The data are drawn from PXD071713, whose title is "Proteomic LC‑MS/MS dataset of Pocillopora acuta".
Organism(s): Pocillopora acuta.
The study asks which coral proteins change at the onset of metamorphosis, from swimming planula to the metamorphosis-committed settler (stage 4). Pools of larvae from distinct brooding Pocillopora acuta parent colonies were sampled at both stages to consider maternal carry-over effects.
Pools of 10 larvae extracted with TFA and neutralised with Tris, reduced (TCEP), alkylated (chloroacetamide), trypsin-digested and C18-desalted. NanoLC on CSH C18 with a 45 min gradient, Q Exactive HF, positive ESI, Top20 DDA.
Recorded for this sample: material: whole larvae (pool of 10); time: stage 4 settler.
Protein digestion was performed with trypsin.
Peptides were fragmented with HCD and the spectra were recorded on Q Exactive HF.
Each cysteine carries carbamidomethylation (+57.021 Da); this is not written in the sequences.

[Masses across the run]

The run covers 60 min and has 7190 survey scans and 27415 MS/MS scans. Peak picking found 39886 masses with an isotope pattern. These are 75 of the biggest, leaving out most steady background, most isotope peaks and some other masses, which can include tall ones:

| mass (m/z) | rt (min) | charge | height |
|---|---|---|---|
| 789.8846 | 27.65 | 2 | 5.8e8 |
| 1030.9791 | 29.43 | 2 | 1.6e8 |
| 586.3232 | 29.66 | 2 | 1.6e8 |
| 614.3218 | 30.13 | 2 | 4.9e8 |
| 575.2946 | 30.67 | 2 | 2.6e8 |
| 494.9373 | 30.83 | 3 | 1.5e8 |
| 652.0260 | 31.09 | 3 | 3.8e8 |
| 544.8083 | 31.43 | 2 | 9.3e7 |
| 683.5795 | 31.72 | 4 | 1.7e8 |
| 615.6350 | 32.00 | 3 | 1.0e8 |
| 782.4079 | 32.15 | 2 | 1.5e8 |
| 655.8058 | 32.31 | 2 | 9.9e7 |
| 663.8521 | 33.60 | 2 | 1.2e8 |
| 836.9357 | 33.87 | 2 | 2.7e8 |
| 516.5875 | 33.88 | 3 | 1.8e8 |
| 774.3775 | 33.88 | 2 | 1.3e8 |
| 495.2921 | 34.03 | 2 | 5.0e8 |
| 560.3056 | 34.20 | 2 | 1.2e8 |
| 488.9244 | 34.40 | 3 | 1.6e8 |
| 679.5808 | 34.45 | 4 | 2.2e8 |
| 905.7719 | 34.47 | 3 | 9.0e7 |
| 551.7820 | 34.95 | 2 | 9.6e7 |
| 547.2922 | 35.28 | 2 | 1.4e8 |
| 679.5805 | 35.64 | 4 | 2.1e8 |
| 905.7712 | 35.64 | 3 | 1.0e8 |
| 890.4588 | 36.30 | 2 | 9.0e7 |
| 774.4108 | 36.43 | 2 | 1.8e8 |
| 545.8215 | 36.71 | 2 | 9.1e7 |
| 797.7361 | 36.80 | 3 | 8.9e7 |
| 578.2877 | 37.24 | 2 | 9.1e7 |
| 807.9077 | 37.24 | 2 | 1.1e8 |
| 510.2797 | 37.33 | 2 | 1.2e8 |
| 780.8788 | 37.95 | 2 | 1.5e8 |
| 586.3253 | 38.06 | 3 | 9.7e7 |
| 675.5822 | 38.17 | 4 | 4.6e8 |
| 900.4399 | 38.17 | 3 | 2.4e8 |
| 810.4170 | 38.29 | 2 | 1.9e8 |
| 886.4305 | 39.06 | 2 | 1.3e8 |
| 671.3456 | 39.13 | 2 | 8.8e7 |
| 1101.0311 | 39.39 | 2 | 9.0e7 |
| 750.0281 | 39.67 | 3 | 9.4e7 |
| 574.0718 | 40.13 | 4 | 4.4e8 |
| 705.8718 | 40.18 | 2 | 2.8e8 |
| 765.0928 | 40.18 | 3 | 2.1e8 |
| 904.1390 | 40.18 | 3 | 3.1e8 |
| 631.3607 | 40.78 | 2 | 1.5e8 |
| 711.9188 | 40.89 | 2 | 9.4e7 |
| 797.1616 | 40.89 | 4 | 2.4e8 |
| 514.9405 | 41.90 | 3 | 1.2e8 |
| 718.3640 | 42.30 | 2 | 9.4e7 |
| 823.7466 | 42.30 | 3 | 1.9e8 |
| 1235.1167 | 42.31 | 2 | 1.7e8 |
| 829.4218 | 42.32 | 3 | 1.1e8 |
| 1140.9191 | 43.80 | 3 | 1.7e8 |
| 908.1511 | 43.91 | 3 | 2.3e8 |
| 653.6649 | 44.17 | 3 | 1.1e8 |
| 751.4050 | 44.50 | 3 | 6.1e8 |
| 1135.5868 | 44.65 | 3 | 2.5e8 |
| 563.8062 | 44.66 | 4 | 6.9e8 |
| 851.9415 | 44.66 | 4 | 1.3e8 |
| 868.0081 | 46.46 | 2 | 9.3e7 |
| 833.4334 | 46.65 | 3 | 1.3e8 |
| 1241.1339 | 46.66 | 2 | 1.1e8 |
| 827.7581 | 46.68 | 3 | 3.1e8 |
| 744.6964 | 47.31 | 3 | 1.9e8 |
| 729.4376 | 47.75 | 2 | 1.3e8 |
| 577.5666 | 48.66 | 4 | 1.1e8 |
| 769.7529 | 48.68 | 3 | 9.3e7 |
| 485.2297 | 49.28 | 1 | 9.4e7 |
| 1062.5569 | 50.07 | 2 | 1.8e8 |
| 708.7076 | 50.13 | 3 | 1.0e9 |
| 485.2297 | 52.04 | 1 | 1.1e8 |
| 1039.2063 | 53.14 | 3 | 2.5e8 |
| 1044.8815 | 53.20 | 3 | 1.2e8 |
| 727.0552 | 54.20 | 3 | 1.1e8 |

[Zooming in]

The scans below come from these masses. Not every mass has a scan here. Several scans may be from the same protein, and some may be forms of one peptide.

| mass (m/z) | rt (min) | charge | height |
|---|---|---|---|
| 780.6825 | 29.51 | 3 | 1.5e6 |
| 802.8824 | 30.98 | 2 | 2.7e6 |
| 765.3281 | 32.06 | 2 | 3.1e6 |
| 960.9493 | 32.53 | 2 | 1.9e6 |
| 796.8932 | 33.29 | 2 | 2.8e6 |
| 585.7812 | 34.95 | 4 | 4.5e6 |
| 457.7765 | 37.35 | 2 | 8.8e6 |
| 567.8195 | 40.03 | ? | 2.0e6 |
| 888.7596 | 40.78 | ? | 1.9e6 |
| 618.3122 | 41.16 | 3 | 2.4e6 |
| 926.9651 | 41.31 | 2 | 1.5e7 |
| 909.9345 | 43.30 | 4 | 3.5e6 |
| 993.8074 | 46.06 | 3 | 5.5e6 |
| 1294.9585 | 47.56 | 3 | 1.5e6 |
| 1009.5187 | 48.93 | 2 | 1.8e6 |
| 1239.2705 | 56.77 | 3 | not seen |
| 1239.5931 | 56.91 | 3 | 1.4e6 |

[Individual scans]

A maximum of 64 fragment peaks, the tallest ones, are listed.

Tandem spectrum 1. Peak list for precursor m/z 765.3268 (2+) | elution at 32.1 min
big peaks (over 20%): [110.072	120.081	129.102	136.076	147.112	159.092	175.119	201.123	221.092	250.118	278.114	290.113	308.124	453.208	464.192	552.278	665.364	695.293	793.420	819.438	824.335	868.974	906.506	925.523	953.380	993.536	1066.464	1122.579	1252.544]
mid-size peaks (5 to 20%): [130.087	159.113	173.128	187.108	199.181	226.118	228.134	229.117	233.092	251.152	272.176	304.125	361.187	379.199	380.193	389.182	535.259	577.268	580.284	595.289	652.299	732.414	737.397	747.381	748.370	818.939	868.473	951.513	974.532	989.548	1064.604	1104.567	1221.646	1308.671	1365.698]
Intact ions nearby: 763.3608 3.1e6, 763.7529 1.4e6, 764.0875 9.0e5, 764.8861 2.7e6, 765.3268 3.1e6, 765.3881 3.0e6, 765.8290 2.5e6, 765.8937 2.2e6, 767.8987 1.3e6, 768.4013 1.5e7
Annotation: immonium Y (136.076) | immonium W (159.092) | y1+ (175.119) | a2+ (250.118) | b2+ (278.114) | b3+ (464.192) | y4+ (535.259) | b4+ (577.268) | y5+ (695.293) | y6+ (824.335) | y7+ (953.380) | y8+ (1066.464) | y9+ (1252.544)
Ranking:
* NYWLEECCSLR	confident, 99%
From: phosphoenolpyruvate carboxykinase (GTP) (PMEA_00000561, A0AAU9VP42, Pocillopora meandrina)
Likely also present: YGSVESIQIVYDR (2+), giving b2+ (221.092) | b3+ (308.124) | y3+ (453.208) | y4+ (552.278) | y5+ (665.364) | y6+ (793.420) | y7+ (906.506) | y8+ (993.536) | y9+ (1122.579) | y10+ (1221.646) | y11+ (1308.671) | y12+ (1365.698)

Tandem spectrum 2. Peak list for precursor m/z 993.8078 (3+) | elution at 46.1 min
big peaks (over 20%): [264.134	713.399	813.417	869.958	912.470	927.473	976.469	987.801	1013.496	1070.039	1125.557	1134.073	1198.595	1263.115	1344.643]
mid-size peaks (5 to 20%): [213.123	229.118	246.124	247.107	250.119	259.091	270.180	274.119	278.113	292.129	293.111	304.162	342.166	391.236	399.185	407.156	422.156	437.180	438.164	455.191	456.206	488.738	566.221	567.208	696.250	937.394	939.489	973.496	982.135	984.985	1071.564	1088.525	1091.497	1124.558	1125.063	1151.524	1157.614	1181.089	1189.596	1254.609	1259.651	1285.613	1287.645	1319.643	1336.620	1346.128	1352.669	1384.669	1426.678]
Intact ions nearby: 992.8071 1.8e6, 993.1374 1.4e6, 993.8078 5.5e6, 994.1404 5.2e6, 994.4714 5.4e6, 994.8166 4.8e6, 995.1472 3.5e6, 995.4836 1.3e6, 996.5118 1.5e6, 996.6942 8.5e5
Annotation: int. DL (229.118) | int. EE (259.091) | a2+ (264.134) | b2-H2O+ (274.119) | b2+ (292.129) | int. YE (293.111) | y2+ (304.162) | int. YEE (422.156) | b3-H2O+ (437.180) | b3-NH3+ (438.164) | b3+ (455.191) | b4-H2O+ (566.221) | b4-NH3+ (567.208) | b5-NH3+ (696.250) | y14++ (813.417) | y15++ (869.958) | y16++ (927.473) | b7-NH3+ (937.394) | y8+ (973.496) | y17-NH3++ (976.469) | y17++ (984.985) | parent-H2O+++ (987.801) | y18++ (1013.496) | y19++ (1070.039) | y9+ (1088.525) | y20-H2O++ (1125.063) | y20-NH3++ (1125.557) | y20++ (1134.073) | y21++ (1198.595) | y22++ (1263.115) | y23++ (1344.643)
Ranking:
* QYYEEQLGDDLPNAVRDELNALEER	confident, 99%
From: phosphoenolpyruvate carboxykinase (GTP) (PMEA_00000561, A0AAU9VP42, Pocillopora meandrina)

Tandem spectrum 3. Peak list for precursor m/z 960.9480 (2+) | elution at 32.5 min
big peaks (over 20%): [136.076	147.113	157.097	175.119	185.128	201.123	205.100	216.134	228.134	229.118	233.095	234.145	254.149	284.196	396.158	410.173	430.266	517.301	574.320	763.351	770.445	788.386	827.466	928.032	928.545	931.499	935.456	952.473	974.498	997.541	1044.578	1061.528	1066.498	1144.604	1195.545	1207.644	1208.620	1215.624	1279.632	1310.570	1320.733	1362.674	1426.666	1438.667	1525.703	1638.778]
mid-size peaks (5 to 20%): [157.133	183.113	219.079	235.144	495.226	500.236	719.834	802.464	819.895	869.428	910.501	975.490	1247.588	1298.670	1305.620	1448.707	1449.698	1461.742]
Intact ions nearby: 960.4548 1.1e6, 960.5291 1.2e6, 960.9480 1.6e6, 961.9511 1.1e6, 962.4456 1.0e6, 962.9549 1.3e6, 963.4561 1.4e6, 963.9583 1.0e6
Annotation: immonium Y (136.076) | y1+ (147.113) | int. VG (157.097) | a2+ (205.100) | y2-H2O+ (216.134) | int. M(+15.99)A (219.079) | b2+ (233.095) | y2+ (234.145) | int. GPV (254.149) | b3+ (396.158) | int. YVM(+15.99) (410.173) | y4+ (430.266) | b4+ (495.226) | y5+ (517.301) | y6+ (574.320) | y8+ (770.445) | y9+ (827.466) | y10-CH4SO+ (910.501) | y10+ (974.498) | y11+ (1061.528) | y12-CH4SO+ (1144.604) | y13+ (1279.632) | y14-CH4SO+ (1362.674) | y14+ (1426.666) | y15-CH4SO+ (1461.742)
Ranking:
* TMYVM(+15.99)AFSM(+15.99)GPVGSPVSK	confident, 99%
From: a variant or close relative of phosphoenolpyruvate carboxykinase (GTP) (PMEA_00000561, A0AAU9VP42, Pocillopora meandrina)

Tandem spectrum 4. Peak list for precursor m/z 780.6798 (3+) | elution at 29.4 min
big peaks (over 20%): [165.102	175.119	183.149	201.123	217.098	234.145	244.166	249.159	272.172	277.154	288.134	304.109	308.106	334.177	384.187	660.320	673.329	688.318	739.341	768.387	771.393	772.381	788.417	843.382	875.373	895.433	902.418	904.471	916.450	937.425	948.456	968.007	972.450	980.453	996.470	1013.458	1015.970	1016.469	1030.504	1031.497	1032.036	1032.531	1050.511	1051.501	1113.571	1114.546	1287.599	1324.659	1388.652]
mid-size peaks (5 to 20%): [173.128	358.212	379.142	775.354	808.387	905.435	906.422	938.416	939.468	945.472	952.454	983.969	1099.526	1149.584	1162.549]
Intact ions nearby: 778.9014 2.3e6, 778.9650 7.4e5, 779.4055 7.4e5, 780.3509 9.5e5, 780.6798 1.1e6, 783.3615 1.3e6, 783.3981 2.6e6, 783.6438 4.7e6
Annotation: y2+ (244.166) | b2+ (308.106) | y3+ (358.212) | b3+ (379.142) | y5+ (673.329) | y14-CH4SO++ (843.382) | y14++ (875.373) | y7+ (916.450) | y16-CH4SO++ (948.456) | y16++ (980.453) | y17-CH4SO++ (983.969) | y8-H2O+ (1013.458) | y17++ (1015.970) | y17++ isotope (1016.469) | y8+ (1031.497) | y11-CH4SO+ (1324.659) | y11+ (1388.652)
Ranking:
* FCAPISNCPIM(+15.99)DKDWENPK as its M+2 isotope	fairly confident, 95%
From: phosphoenolpyruvate carboxykinase (GTP) (PMEA_00000561, A0AAU9VP42, Pocillopora meandrina)

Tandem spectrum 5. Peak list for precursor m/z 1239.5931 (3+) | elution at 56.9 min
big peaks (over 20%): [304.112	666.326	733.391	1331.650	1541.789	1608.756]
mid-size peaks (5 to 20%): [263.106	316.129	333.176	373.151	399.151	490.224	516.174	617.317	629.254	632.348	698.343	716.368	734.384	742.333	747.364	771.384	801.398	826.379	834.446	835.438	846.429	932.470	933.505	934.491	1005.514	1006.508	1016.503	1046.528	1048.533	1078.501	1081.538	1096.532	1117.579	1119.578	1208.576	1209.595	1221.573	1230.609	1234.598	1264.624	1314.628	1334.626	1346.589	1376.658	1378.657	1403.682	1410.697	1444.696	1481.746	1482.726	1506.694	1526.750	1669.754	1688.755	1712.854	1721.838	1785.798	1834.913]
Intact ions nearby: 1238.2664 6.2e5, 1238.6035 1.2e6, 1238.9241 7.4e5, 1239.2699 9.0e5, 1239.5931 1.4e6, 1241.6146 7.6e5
Annotation: int. DF (263.106) | int. WE (316.129) | y3+ (333.176) | int. WEG (373.151) | int. PDAD (399.151) | y5+ (632.348) | y12++ (666.326) | b7-H2O+ (716.368) | y6+ (733.391) | b7+ (734.384) | y14++ (771.384) | y7+ (834.446) | y8+ (933.505) | y18-NH3++ (1005.514) | b10-H2O+ (1016.503) | y9+ (1048.533) | y10+ (1119.578) | y11+ (1234.598) | y12-NH3+ (1314.628) | y12+ (1331.650) | y14+ (1541.789) | b16+ (1688.755)
Ranking:
* GTLFTN(+0.98)VAQTGDGDFYWEGLPLPDADVTTWLGEK as its M+2 isotope	leaning, 65%
* GTLFTNVAQTGDGDFYWEGLPLPDADVTTWLGEK as its M+3 isotope	doubtful, 20%
The 1 Da shift has two readings: isotope or deamidation.
From: phosphoenolpyruvate carboxykinase (GTP) (PMEA_00000561, A0AAU9VP42, Pocillopora meandrina)

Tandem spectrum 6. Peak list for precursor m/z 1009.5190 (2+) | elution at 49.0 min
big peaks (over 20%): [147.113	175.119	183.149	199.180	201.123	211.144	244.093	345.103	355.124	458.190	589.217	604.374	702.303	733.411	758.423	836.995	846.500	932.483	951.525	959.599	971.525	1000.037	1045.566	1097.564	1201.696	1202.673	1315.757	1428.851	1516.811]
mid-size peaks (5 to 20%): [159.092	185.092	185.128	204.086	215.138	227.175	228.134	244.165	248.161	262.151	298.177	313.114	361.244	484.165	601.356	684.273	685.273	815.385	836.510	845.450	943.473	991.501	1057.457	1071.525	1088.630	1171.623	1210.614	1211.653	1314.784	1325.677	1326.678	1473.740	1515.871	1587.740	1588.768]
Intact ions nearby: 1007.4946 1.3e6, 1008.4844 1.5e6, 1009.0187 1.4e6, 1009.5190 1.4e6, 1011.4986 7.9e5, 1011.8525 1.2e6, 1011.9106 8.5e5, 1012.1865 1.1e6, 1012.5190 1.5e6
Annotation: y1+ (147.113) | y2+ (248.161) | b3-H2O+ (355.124) | y3+ (361.244) | b4-H2O+ (484.165) | b5+ (589.217) | y6+ (604.374) | b6-H2O+ (684.273) | b6-NH3+ (685.273) | b6+ (702.303) | y7+ (733.411) | y14++ (758.423) | b7+ (815.385) | y8+ (846.500) | y9+ (959.599) | parent-H2O++ (1000.037) | y10+ (1088.630) | y11+ (1202.673) | y12+ (1315.757) | y13+ (1428.851) | y14+ (1515.871)
Ranking:
* EENESLINELIESGVLTK as its M+1 isotope	confident, 99%
From: phosphoenolpyruvate carboxykinase (GTP) (PMEA_00000561, A0AAU9VP42, Pocillopora meandrina)

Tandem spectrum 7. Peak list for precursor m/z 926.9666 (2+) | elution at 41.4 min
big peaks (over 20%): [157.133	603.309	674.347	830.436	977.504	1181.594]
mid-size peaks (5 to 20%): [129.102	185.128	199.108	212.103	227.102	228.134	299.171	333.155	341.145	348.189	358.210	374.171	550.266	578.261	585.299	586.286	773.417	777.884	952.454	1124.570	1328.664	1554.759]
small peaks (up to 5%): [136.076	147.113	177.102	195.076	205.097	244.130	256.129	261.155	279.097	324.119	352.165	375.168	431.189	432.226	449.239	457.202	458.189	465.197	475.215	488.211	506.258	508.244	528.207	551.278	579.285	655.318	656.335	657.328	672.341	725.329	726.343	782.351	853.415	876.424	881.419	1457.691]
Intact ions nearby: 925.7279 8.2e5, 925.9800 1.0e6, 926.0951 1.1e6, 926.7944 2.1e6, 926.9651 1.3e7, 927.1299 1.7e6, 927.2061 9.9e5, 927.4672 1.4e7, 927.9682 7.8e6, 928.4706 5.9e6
Annotation: y1-H2O+ (129.102) | y1+ (147.113) | a2+ (157.133) | int. FG-CO (177.102) | b2+ (185.128) | int. PE-CO (199.108) | int. FG (205.097) | int. NP (212.103) | int. PE (227.102) | int. IN (228.134) | y2-NH3+ (244.130) | int. PGT (256.129) | y2+ (261.155) | b3+ (299.171) | int. NPE (341.145) | y3+ (348.189) | int. FGF (352.165) | int. PEF (374.171) | int. PEFG (431.189) | y4+ (449.239) | int. PGTSN (457.202) | int. NPEF (488.211) | y5+ (506.258) | b5-NH3+ (508.244) | int. PEFGF (578.261) | y6-H2O+ (585.299) | y6-NH3+ (586.286) | y6+ (603.309) | y7-H2O+ (656.335) | b6+ (672.341) | y7+ (674.347) | int. PEFGFF (725.329) | y8+ (773.417) | y15++ (777.884) | y9+ (830.436) | b8+ (876.424) | y10+ (977.504) | y11+ (1124.570) | y12+ (1181.594) | y13+ (1328.664) | y15+ (1554.759)
Ranking:
* AINPEFGFFGVAPGTSNK	confident, 99%
From: phosphoenolpyruvate carboxykinase (GTP) (PMEA_00000561, A0AAU9VP42, Pocillopora meandrina)

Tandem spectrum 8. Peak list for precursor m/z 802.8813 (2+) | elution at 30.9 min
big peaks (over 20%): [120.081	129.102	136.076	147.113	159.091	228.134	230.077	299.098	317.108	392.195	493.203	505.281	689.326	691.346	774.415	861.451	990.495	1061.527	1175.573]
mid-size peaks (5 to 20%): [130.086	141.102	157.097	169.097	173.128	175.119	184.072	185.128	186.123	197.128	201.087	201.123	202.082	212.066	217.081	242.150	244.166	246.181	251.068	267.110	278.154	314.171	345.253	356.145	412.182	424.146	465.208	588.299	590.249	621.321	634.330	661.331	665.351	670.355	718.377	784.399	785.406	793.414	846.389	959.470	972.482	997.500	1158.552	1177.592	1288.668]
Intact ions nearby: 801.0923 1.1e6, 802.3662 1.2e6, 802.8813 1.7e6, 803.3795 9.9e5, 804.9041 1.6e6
Annotation: y1-H2O+ (129.102) | y1-NH3+ (130.086) | y1+ (147.113) | int. SI-CO (173.128) | int. AE (201.087) | int. SI (201.123) | a2+ (202.082) | b2-H2O+ (212.066) | int. IN (228.134) | b2+ (230.077) | y2+ (278.154) | b3-H2O+ (299.098) | b3+ (317.108) | y3+ (392.195) | b4-H2O+ (412.182) | y4+ (505.281) | y5+ (634.330) | y6+ (691.346) | y8+ (861.451) | y9-H2O+ (972.482) | y9+ (990.495) | y10+ (1061.527) | y11-NH3+ (1158.552) | y11+ (1175.573) | y12+ (1288.668)
Ranking:
* NDSINAEGLGELNMK	confident, 99%
From: phosphoenolpyruvate carboxykinase (GTP) (PMEA_00000561, A0AAU9VP42, Pocillopora meandrina)

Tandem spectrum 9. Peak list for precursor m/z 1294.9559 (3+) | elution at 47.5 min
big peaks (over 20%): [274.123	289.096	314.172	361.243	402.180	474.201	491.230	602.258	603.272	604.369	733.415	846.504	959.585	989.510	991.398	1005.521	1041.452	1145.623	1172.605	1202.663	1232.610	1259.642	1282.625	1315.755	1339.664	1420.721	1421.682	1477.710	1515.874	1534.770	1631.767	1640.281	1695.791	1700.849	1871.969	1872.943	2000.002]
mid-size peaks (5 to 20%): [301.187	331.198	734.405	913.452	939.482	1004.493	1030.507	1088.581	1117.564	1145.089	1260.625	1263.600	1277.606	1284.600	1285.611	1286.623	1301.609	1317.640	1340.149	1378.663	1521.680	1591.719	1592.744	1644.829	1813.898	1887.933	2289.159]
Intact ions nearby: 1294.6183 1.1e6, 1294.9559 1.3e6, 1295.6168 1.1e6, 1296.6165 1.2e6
Annotation: int. LC (274.123) | int. CQ (289.096) | b3+ (314.172) | y3+ (361.243) | int. LCQ (402.180) | b4+ (474.201) | b5+ (602.258) | y6+ (604.369) | y7+ (733.415) | y8+ (846.504) | y9+ (959.585) | b9+ (1041.452) | y21++ (1145.089) | y11+ (1202.663) | y23++ (1282.625) | y12+ (1315.755) | b11+ (1317.640) | y25++ (1420.721) | y14+ (1515.874) | y29-NH3++ (1631.767) | y29++ (1640.281) | y30-NH3++ (1695.791) | y18-NH3+ (2000.002) | y21+ (2289.159)
Ranking:
* AELCQPDNIYICDGSKEENESLINELIESGVLTK as its M+2 isotope	fairly confident, 90%
From: phosphoenolpyruvate carboxykinase (GTP) (PMEA_00000561, A0AAU9VP42, Pocillopora meandrina)

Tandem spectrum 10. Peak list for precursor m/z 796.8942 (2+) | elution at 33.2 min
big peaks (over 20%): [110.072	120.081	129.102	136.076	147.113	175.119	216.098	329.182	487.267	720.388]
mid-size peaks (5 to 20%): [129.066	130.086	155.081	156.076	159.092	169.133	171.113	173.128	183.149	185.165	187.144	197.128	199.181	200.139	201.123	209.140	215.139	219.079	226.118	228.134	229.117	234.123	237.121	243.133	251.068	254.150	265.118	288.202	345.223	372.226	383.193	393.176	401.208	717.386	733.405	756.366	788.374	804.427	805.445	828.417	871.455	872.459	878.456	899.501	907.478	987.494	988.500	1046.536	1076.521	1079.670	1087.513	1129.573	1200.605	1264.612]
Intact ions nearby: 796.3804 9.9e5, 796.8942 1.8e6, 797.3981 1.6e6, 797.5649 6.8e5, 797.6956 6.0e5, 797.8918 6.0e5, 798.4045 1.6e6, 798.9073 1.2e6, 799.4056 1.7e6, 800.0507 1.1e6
Annotation: y1-H2O+ (129.102) | y1-NH3+ (130.086) | y1+ (147.113) | immonium W (159.092) | b2+ (216.098) | b3+ (329.182) | b4-NH3+ (383.193) | y4+ (487.267) | y8+ (899.501) | y9+ (1046.536) | y10-CH4SO+ (1129.573) | y11-CH4SO+ (1200.605) | y11+ (1264.612)
Ranking:
* TNLAM(+15.99)M(+15.99)TPTLPGWK	fairly confident, 90%
From: phosphoenolpyruvate carboxykinase (GTP) (PMEA_00000561, A0AAU9VP42, Pocillopora meandrina)

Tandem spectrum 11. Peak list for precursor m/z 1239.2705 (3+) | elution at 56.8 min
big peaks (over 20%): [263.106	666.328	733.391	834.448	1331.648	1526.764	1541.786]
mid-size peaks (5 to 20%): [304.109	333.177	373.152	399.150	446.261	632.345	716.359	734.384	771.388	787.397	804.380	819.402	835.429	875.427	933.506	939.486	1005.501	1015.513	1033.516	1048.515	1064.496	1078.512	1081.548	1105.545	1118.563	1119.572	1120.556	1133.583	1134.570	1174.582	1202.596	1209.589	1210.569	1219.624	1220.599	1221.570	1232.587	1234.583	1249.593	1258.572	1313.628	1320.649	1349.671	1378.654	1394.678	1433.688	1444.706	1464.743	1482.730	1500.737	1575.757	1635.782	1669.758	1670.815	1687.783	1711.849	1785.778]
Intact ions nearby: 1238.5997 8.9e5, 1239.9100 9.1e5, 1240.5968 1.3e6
Annotation: y3+ (333.177) | int. WEG (373.152) | int. PDAD (399.150) | y4+ (446.261) | y5+ (632.345) | y12++ (666.328) | b7-NH3+ (716.359) | b7+ (733.391) | y14++ (771.388) | b8-NH3+ (787.397) | y7+ (834.448) | y8+ (933.506) | y18-NH3++ (1005.501) | b10-H2O+ (1015.513) | b10+ (1033.516) | y9+ (1048.515) | y10+ (1119.572) | parent-H2O+++ (1232.587) | y11+ (1234.583) | y12-H2O+ (1313.628) | y12+ (1331.648) | y13+ (1444.706) | y14+ (1541.786) | b16-H2O+ (1669.758) | b16+ (1687.783)
Ranking:
* GTLFTNVAQTGDGDFYWEGLPLPDADVTTWLGEK as its M+2 isotope	tentative, 60%
* GTLFTN(+0.98)VAQTGDGDFYWEGLPLPDADVTTWLGEK as its M+1 isotope	doubtful, 30%
The 1 Da shift has two readings: isotope or deamidation.
From: phosphoenolpyruvate carboxykinase (GTP) (PMEA_00000561, A0AAU9VP42, Pocillopora meandrina)

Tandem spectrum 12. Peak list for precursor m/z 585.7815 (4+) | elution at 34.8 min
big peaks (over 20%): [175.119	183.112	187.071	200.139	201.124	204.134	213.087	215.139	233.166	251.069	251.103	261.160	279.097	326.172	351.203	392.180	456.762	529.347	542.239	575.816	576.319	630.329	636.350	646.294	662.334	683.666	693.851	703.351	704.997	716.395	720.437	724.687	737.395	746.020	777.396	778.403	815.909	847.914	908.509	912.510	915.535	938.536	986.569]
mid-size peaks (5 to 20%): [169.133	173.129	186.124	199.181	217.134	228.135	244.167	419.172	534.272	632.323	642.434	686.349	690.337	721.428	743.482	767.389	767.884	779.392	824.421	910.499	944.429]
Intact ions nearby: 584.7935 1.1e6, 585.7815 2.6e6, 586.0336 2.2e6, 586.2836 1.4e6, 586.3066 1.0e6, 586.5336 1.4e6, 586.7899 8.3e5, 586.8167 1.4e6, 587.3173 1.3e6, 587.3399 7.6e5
Annotation: y2-H2O+ (186.124) | a2+ (200.139) | y2+ (204.134) | b2+ (228.135) | y3+ (351.203) | b5+ (646.294) | y11++ (690.337) | y17+++ (704.997) | y14-CH4SO++ (815.909) | y14++ (847.914) | b8-NH3+ (944.429)
Ranking:
* NIM(+15.99)RDPFAM(+15.99)RPFFGYNFGK	fairly confident, 90%
From: phosphoenolpyruvate carboxykinase (GTP) (PMEA_00000561, A0AAU9VP42, Pocillopora meandrina)

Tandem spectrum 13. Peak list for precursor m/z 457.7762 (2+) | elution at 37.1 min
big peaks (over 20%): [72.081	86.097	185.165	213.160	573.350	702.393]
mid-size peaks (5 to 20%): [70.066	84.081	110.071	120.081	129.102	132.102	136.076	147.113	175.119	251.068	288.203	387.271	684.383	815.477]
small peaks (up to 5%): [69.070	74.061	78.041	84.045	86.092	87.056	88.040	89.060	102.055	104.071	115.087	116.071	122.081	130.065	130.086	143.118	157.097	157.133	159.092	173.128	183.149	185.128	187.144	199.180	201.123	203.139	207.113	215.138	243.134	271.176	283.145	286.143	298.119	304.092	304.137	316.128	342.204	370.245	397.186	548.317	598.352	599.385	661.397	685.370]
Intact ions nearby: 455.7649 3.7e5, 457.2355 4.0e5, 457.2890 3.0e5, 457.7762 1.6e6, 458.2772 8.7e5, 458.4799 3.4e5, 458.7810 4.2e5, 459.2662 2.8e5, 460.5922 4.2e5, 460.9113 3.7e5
Annotation: immonium V (72.081) | immonium E-H2O (84.045) | immonium L/I (86.097) | immonium E (102.055) | immonium W (159.092) | y1+ (175.119) | a2+ (185.165) | b2+ (213.160) | int. LE-CO (215.138) | int. LE (243.134) | y2-NH3+ (271.176) | y2+ (288.203) | int. EW-H2O (298.119) | int. EW (316.128) | b3+ (342.204) | y3-NH3+ (370.245) | y3+ (387.271) | y4+ (573.350) | y5-H2O+ (684.383) | y5-NH3+ (685.370) | y5+ (702.393) | y6+ (815.477)
Ranking:
* VLEWVLR	confident, 99%
From: phosphoenolpyruvate carboxykinase (GTP) (PMEA_00000561, A0AAU9VP42, Pocillopora meandrina)

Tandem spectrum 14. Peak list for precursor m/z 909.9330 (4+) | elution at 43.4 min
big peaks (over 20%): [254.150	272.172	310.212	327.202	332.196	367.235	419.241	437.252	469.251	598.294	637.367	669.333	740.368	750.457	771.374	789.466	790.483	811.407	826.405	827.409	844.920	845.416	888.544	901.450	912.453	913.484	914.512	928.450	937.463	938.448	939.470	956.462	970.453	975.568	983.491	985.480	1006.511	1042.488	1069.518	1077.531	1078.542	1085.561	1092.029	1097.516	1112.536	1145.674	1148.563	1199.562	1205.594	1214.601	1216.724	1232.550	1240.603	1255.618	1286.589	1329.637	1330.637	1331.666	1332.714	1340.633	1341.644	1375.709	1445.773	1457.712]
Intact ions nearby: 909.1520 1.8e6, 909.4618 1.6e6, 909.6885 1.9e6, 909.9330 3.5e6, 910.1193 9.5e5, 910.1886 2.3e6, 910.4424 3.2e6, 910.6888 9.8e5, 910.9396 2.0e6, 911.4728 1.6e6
Annotation: b3+ (254.150) | int. VPL (310.212) | y3+ (332.196) | b4+ (367.235) | y4+ (469.251) | y5+ (598.294) | y6+ (669.333) | y7+ (740.368) | b13++ (771.374) | y8+ (811.407) | y9+ (912.453) | y10+ (983.491) | b18-NH3++ (1006.511) | y11+ (1112.536) | y12+ (1199.562) | y13+ (1286.589)
Ranking:
* GVPLVYEAFNWQHGVFIASSM(+15.99)SSEATAAAEHQGK as its M+1 isotope	tentative, 45%
* GVPLVYEAFN(+0.98)WQHGVFIASSM(+15.99)SSEATAAAEHQGK	doubtful, 25%
* GVPLVYEAFNW(+15.99)QHGVFIASSMSSEATAAAEHQGK as its M+1 isotope	doubtful, 10%
* GVPLVYEAFNWQ(+0.98)HGVFIASSM(+15.99)SSEATAAAEHQGK	doubtful, 10%
From: phosphoenolpyruvate carboxykinase (GTP) (PMEA_00000561, A0AAU9VP42, Pocillopora meandrina)

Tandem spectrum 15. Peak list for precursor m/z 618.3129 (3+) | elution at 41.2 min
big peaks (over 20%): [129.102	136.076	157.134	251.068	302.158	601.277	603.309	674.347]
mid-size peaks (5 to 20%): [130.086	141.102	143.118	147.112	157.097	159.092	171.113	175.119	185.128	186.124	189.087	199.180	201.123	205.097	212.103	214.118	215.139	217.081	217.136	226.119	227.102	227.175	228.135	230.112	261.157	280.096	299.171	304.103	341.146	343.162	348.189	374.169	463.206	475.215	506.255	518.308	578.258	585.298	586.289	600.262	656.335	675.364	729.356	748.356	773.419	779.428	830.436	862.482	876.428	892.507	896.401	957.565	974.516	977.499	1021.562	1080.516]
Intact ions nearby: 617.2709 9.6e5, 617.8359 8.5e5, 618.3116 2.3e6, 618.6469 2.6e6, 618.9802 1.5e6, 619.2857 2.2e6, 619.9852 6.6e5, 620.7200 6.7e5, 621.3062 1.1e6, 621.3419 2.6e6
Same neutral mass as scan 7, at another charge and at about the same time. Recurring here: scan 7's y2+, y3+, y5+, y6+, y7+, y8+, y9+ and y10+.
Annotation: y1-H2O+ (129.102) | y1-NH3+ (130.086) | int. VA-CO (143.118) | y1+ (147.112) | int. GV (157.097) | a2+ (157.134) | int. VA (171.113) | b2+ (185.128) | int. TS (189.087) | int. FG (205.097) | int. NP (212.103) | int. APG (226.119) | int. PE (227.102) | int. IN (228.135) | y2+ (261.157) | b3+ (299.171) | y6++ (302.158) | int. NPE (341.146) | int. PGTS (343.162) | y3+ (348.189) | int. PEF (374.169) | y5+ (506.255) | int. PEFGF (578.258) | y6-H2O+ (585.298) | y6-NH3+ (586.289) | y6+ (603.309) | y7-H2O+ (656.335) | y7+ (674.347) | b7+ (729.356) | y8+ (773.419) | y9+ (830.436) | b8+ (876.428) | y10+ (977.499) | b10+ (1080.516)
Ranking:
* AINPEFGFFGVAPGTSNK	confident, 99%
From: phosphoenolpyruvate carboxykinase (GTP) (PMEA_00000561, A0AAU9VP42, Pocillopora meandrina)

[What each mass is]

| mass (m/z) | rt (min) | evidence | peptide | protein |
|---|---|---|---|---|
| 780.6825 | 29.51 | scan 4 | FCAPISNCPIM(+15.99)DKDWENPK as its M+2 isotope | phosphoenolpyruvate carboxykinase (GTP) (A0AAU9VP42) |
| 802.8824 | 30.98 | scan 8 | NDSINAEGLGELNMK | phosphoenolpyruvate carboxykinase (GTP) (A0AAU9VP42) |
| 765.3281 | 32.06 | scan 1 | NYWLEECCSLR | phosphoenolpyruvate carboxykinase (GTP) (A0AAU9VP42) |
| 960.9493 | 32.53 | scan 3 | TMYVM(+15.99)AFSM(+15.99)GPVGSPVSK | a variant or close relative of phosphoenolpyruvate carboxykinase (GTP) (A0AAU9VP42) |
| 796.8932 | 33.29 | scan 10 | TNLAM(+15.99)M(+15.99)TPTLPGWK | phosphoenolpyruvate carboxykinase (GTP) (A0AAU9VP42) |
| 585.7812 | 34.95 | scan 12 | NIM(+15.99)RDPFAM(+15.99)RPFFGYNFGK | phosphoenolpyruvate carboxykinase (GTP) (A0AAU9VP42) |
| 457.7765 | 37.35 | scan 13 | VLEWVLR | phosphoenolpyruvate carboxykinase (GTP) (A0AAU9VP42) |
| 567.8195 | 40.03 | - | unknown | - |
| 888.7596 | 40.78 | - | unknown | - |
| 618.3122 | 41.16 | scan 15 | AINPEFGFFGVAPGTSNK | phosphoenolpyruvate carboxykinase (GTP) (A0AAU9VP42) |
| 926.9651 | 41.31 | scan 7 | AINPEFGFFGVAPGTSNK | phosphoenolpyruvate carboxykinase (GTP) (A0AAU9VP42) |
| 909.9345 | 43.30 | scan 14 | GVPLVYEAFNWQHGVFIASSM(+15.99)SSEATAAAEHQGK as its M+1 isotope (modification uncertain) | phosphoenolpyruvate carboxykinase (GTP) (A0AAU9VP42) |
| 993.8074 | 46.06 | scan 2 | QYYEEQLGDDLPNAVRDELNALEER | phosphoenolpyruvate carboxykinase (GTP) (A0AAU9VP42) |
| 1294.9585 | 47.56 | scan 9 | AELCQPDNIYICDGSKEENESLINELIESGVLTK as its M+2 isotope | phosphoenolpyruvate carboxykinase (GTP) (A0AAU9VP42) |
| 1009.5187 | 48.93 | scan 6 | EENESLINELIESGVLTK as its M+1 isotope | phosphoenolpyruvate carboxykinase (GTP) (A0AAU9VP42) |
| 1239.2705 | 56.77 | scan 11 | GTLFTNVAQTGDGDFYWEGLPLPDADVTTWLGEK as its M+2 isotope (uncertain) | phosphoenolpyruvate carboxykinase (GTP) (A0AAU9VP42) |
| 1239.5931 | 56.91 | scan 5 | GTLFTN(+0.98)VAQTGDGDFYWEGLPLPDADVTTWLGEK as its M+2 isotope (uncertain) | phosphoenolpyruvate carboxykinase (GTP) (A0AAU9VP42) |

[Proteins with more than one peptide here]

- Scans 1, 2, 3, 4, 5, 6, 7, 8, 9, 10, 11, 12, 13, 14 and 15: 13 peptides of phosphoenolpyruvate carboxykinase (GTP) (PMEA_00000561, A0AAU9VP42, Pocillopora meandrina) or of its close relatives.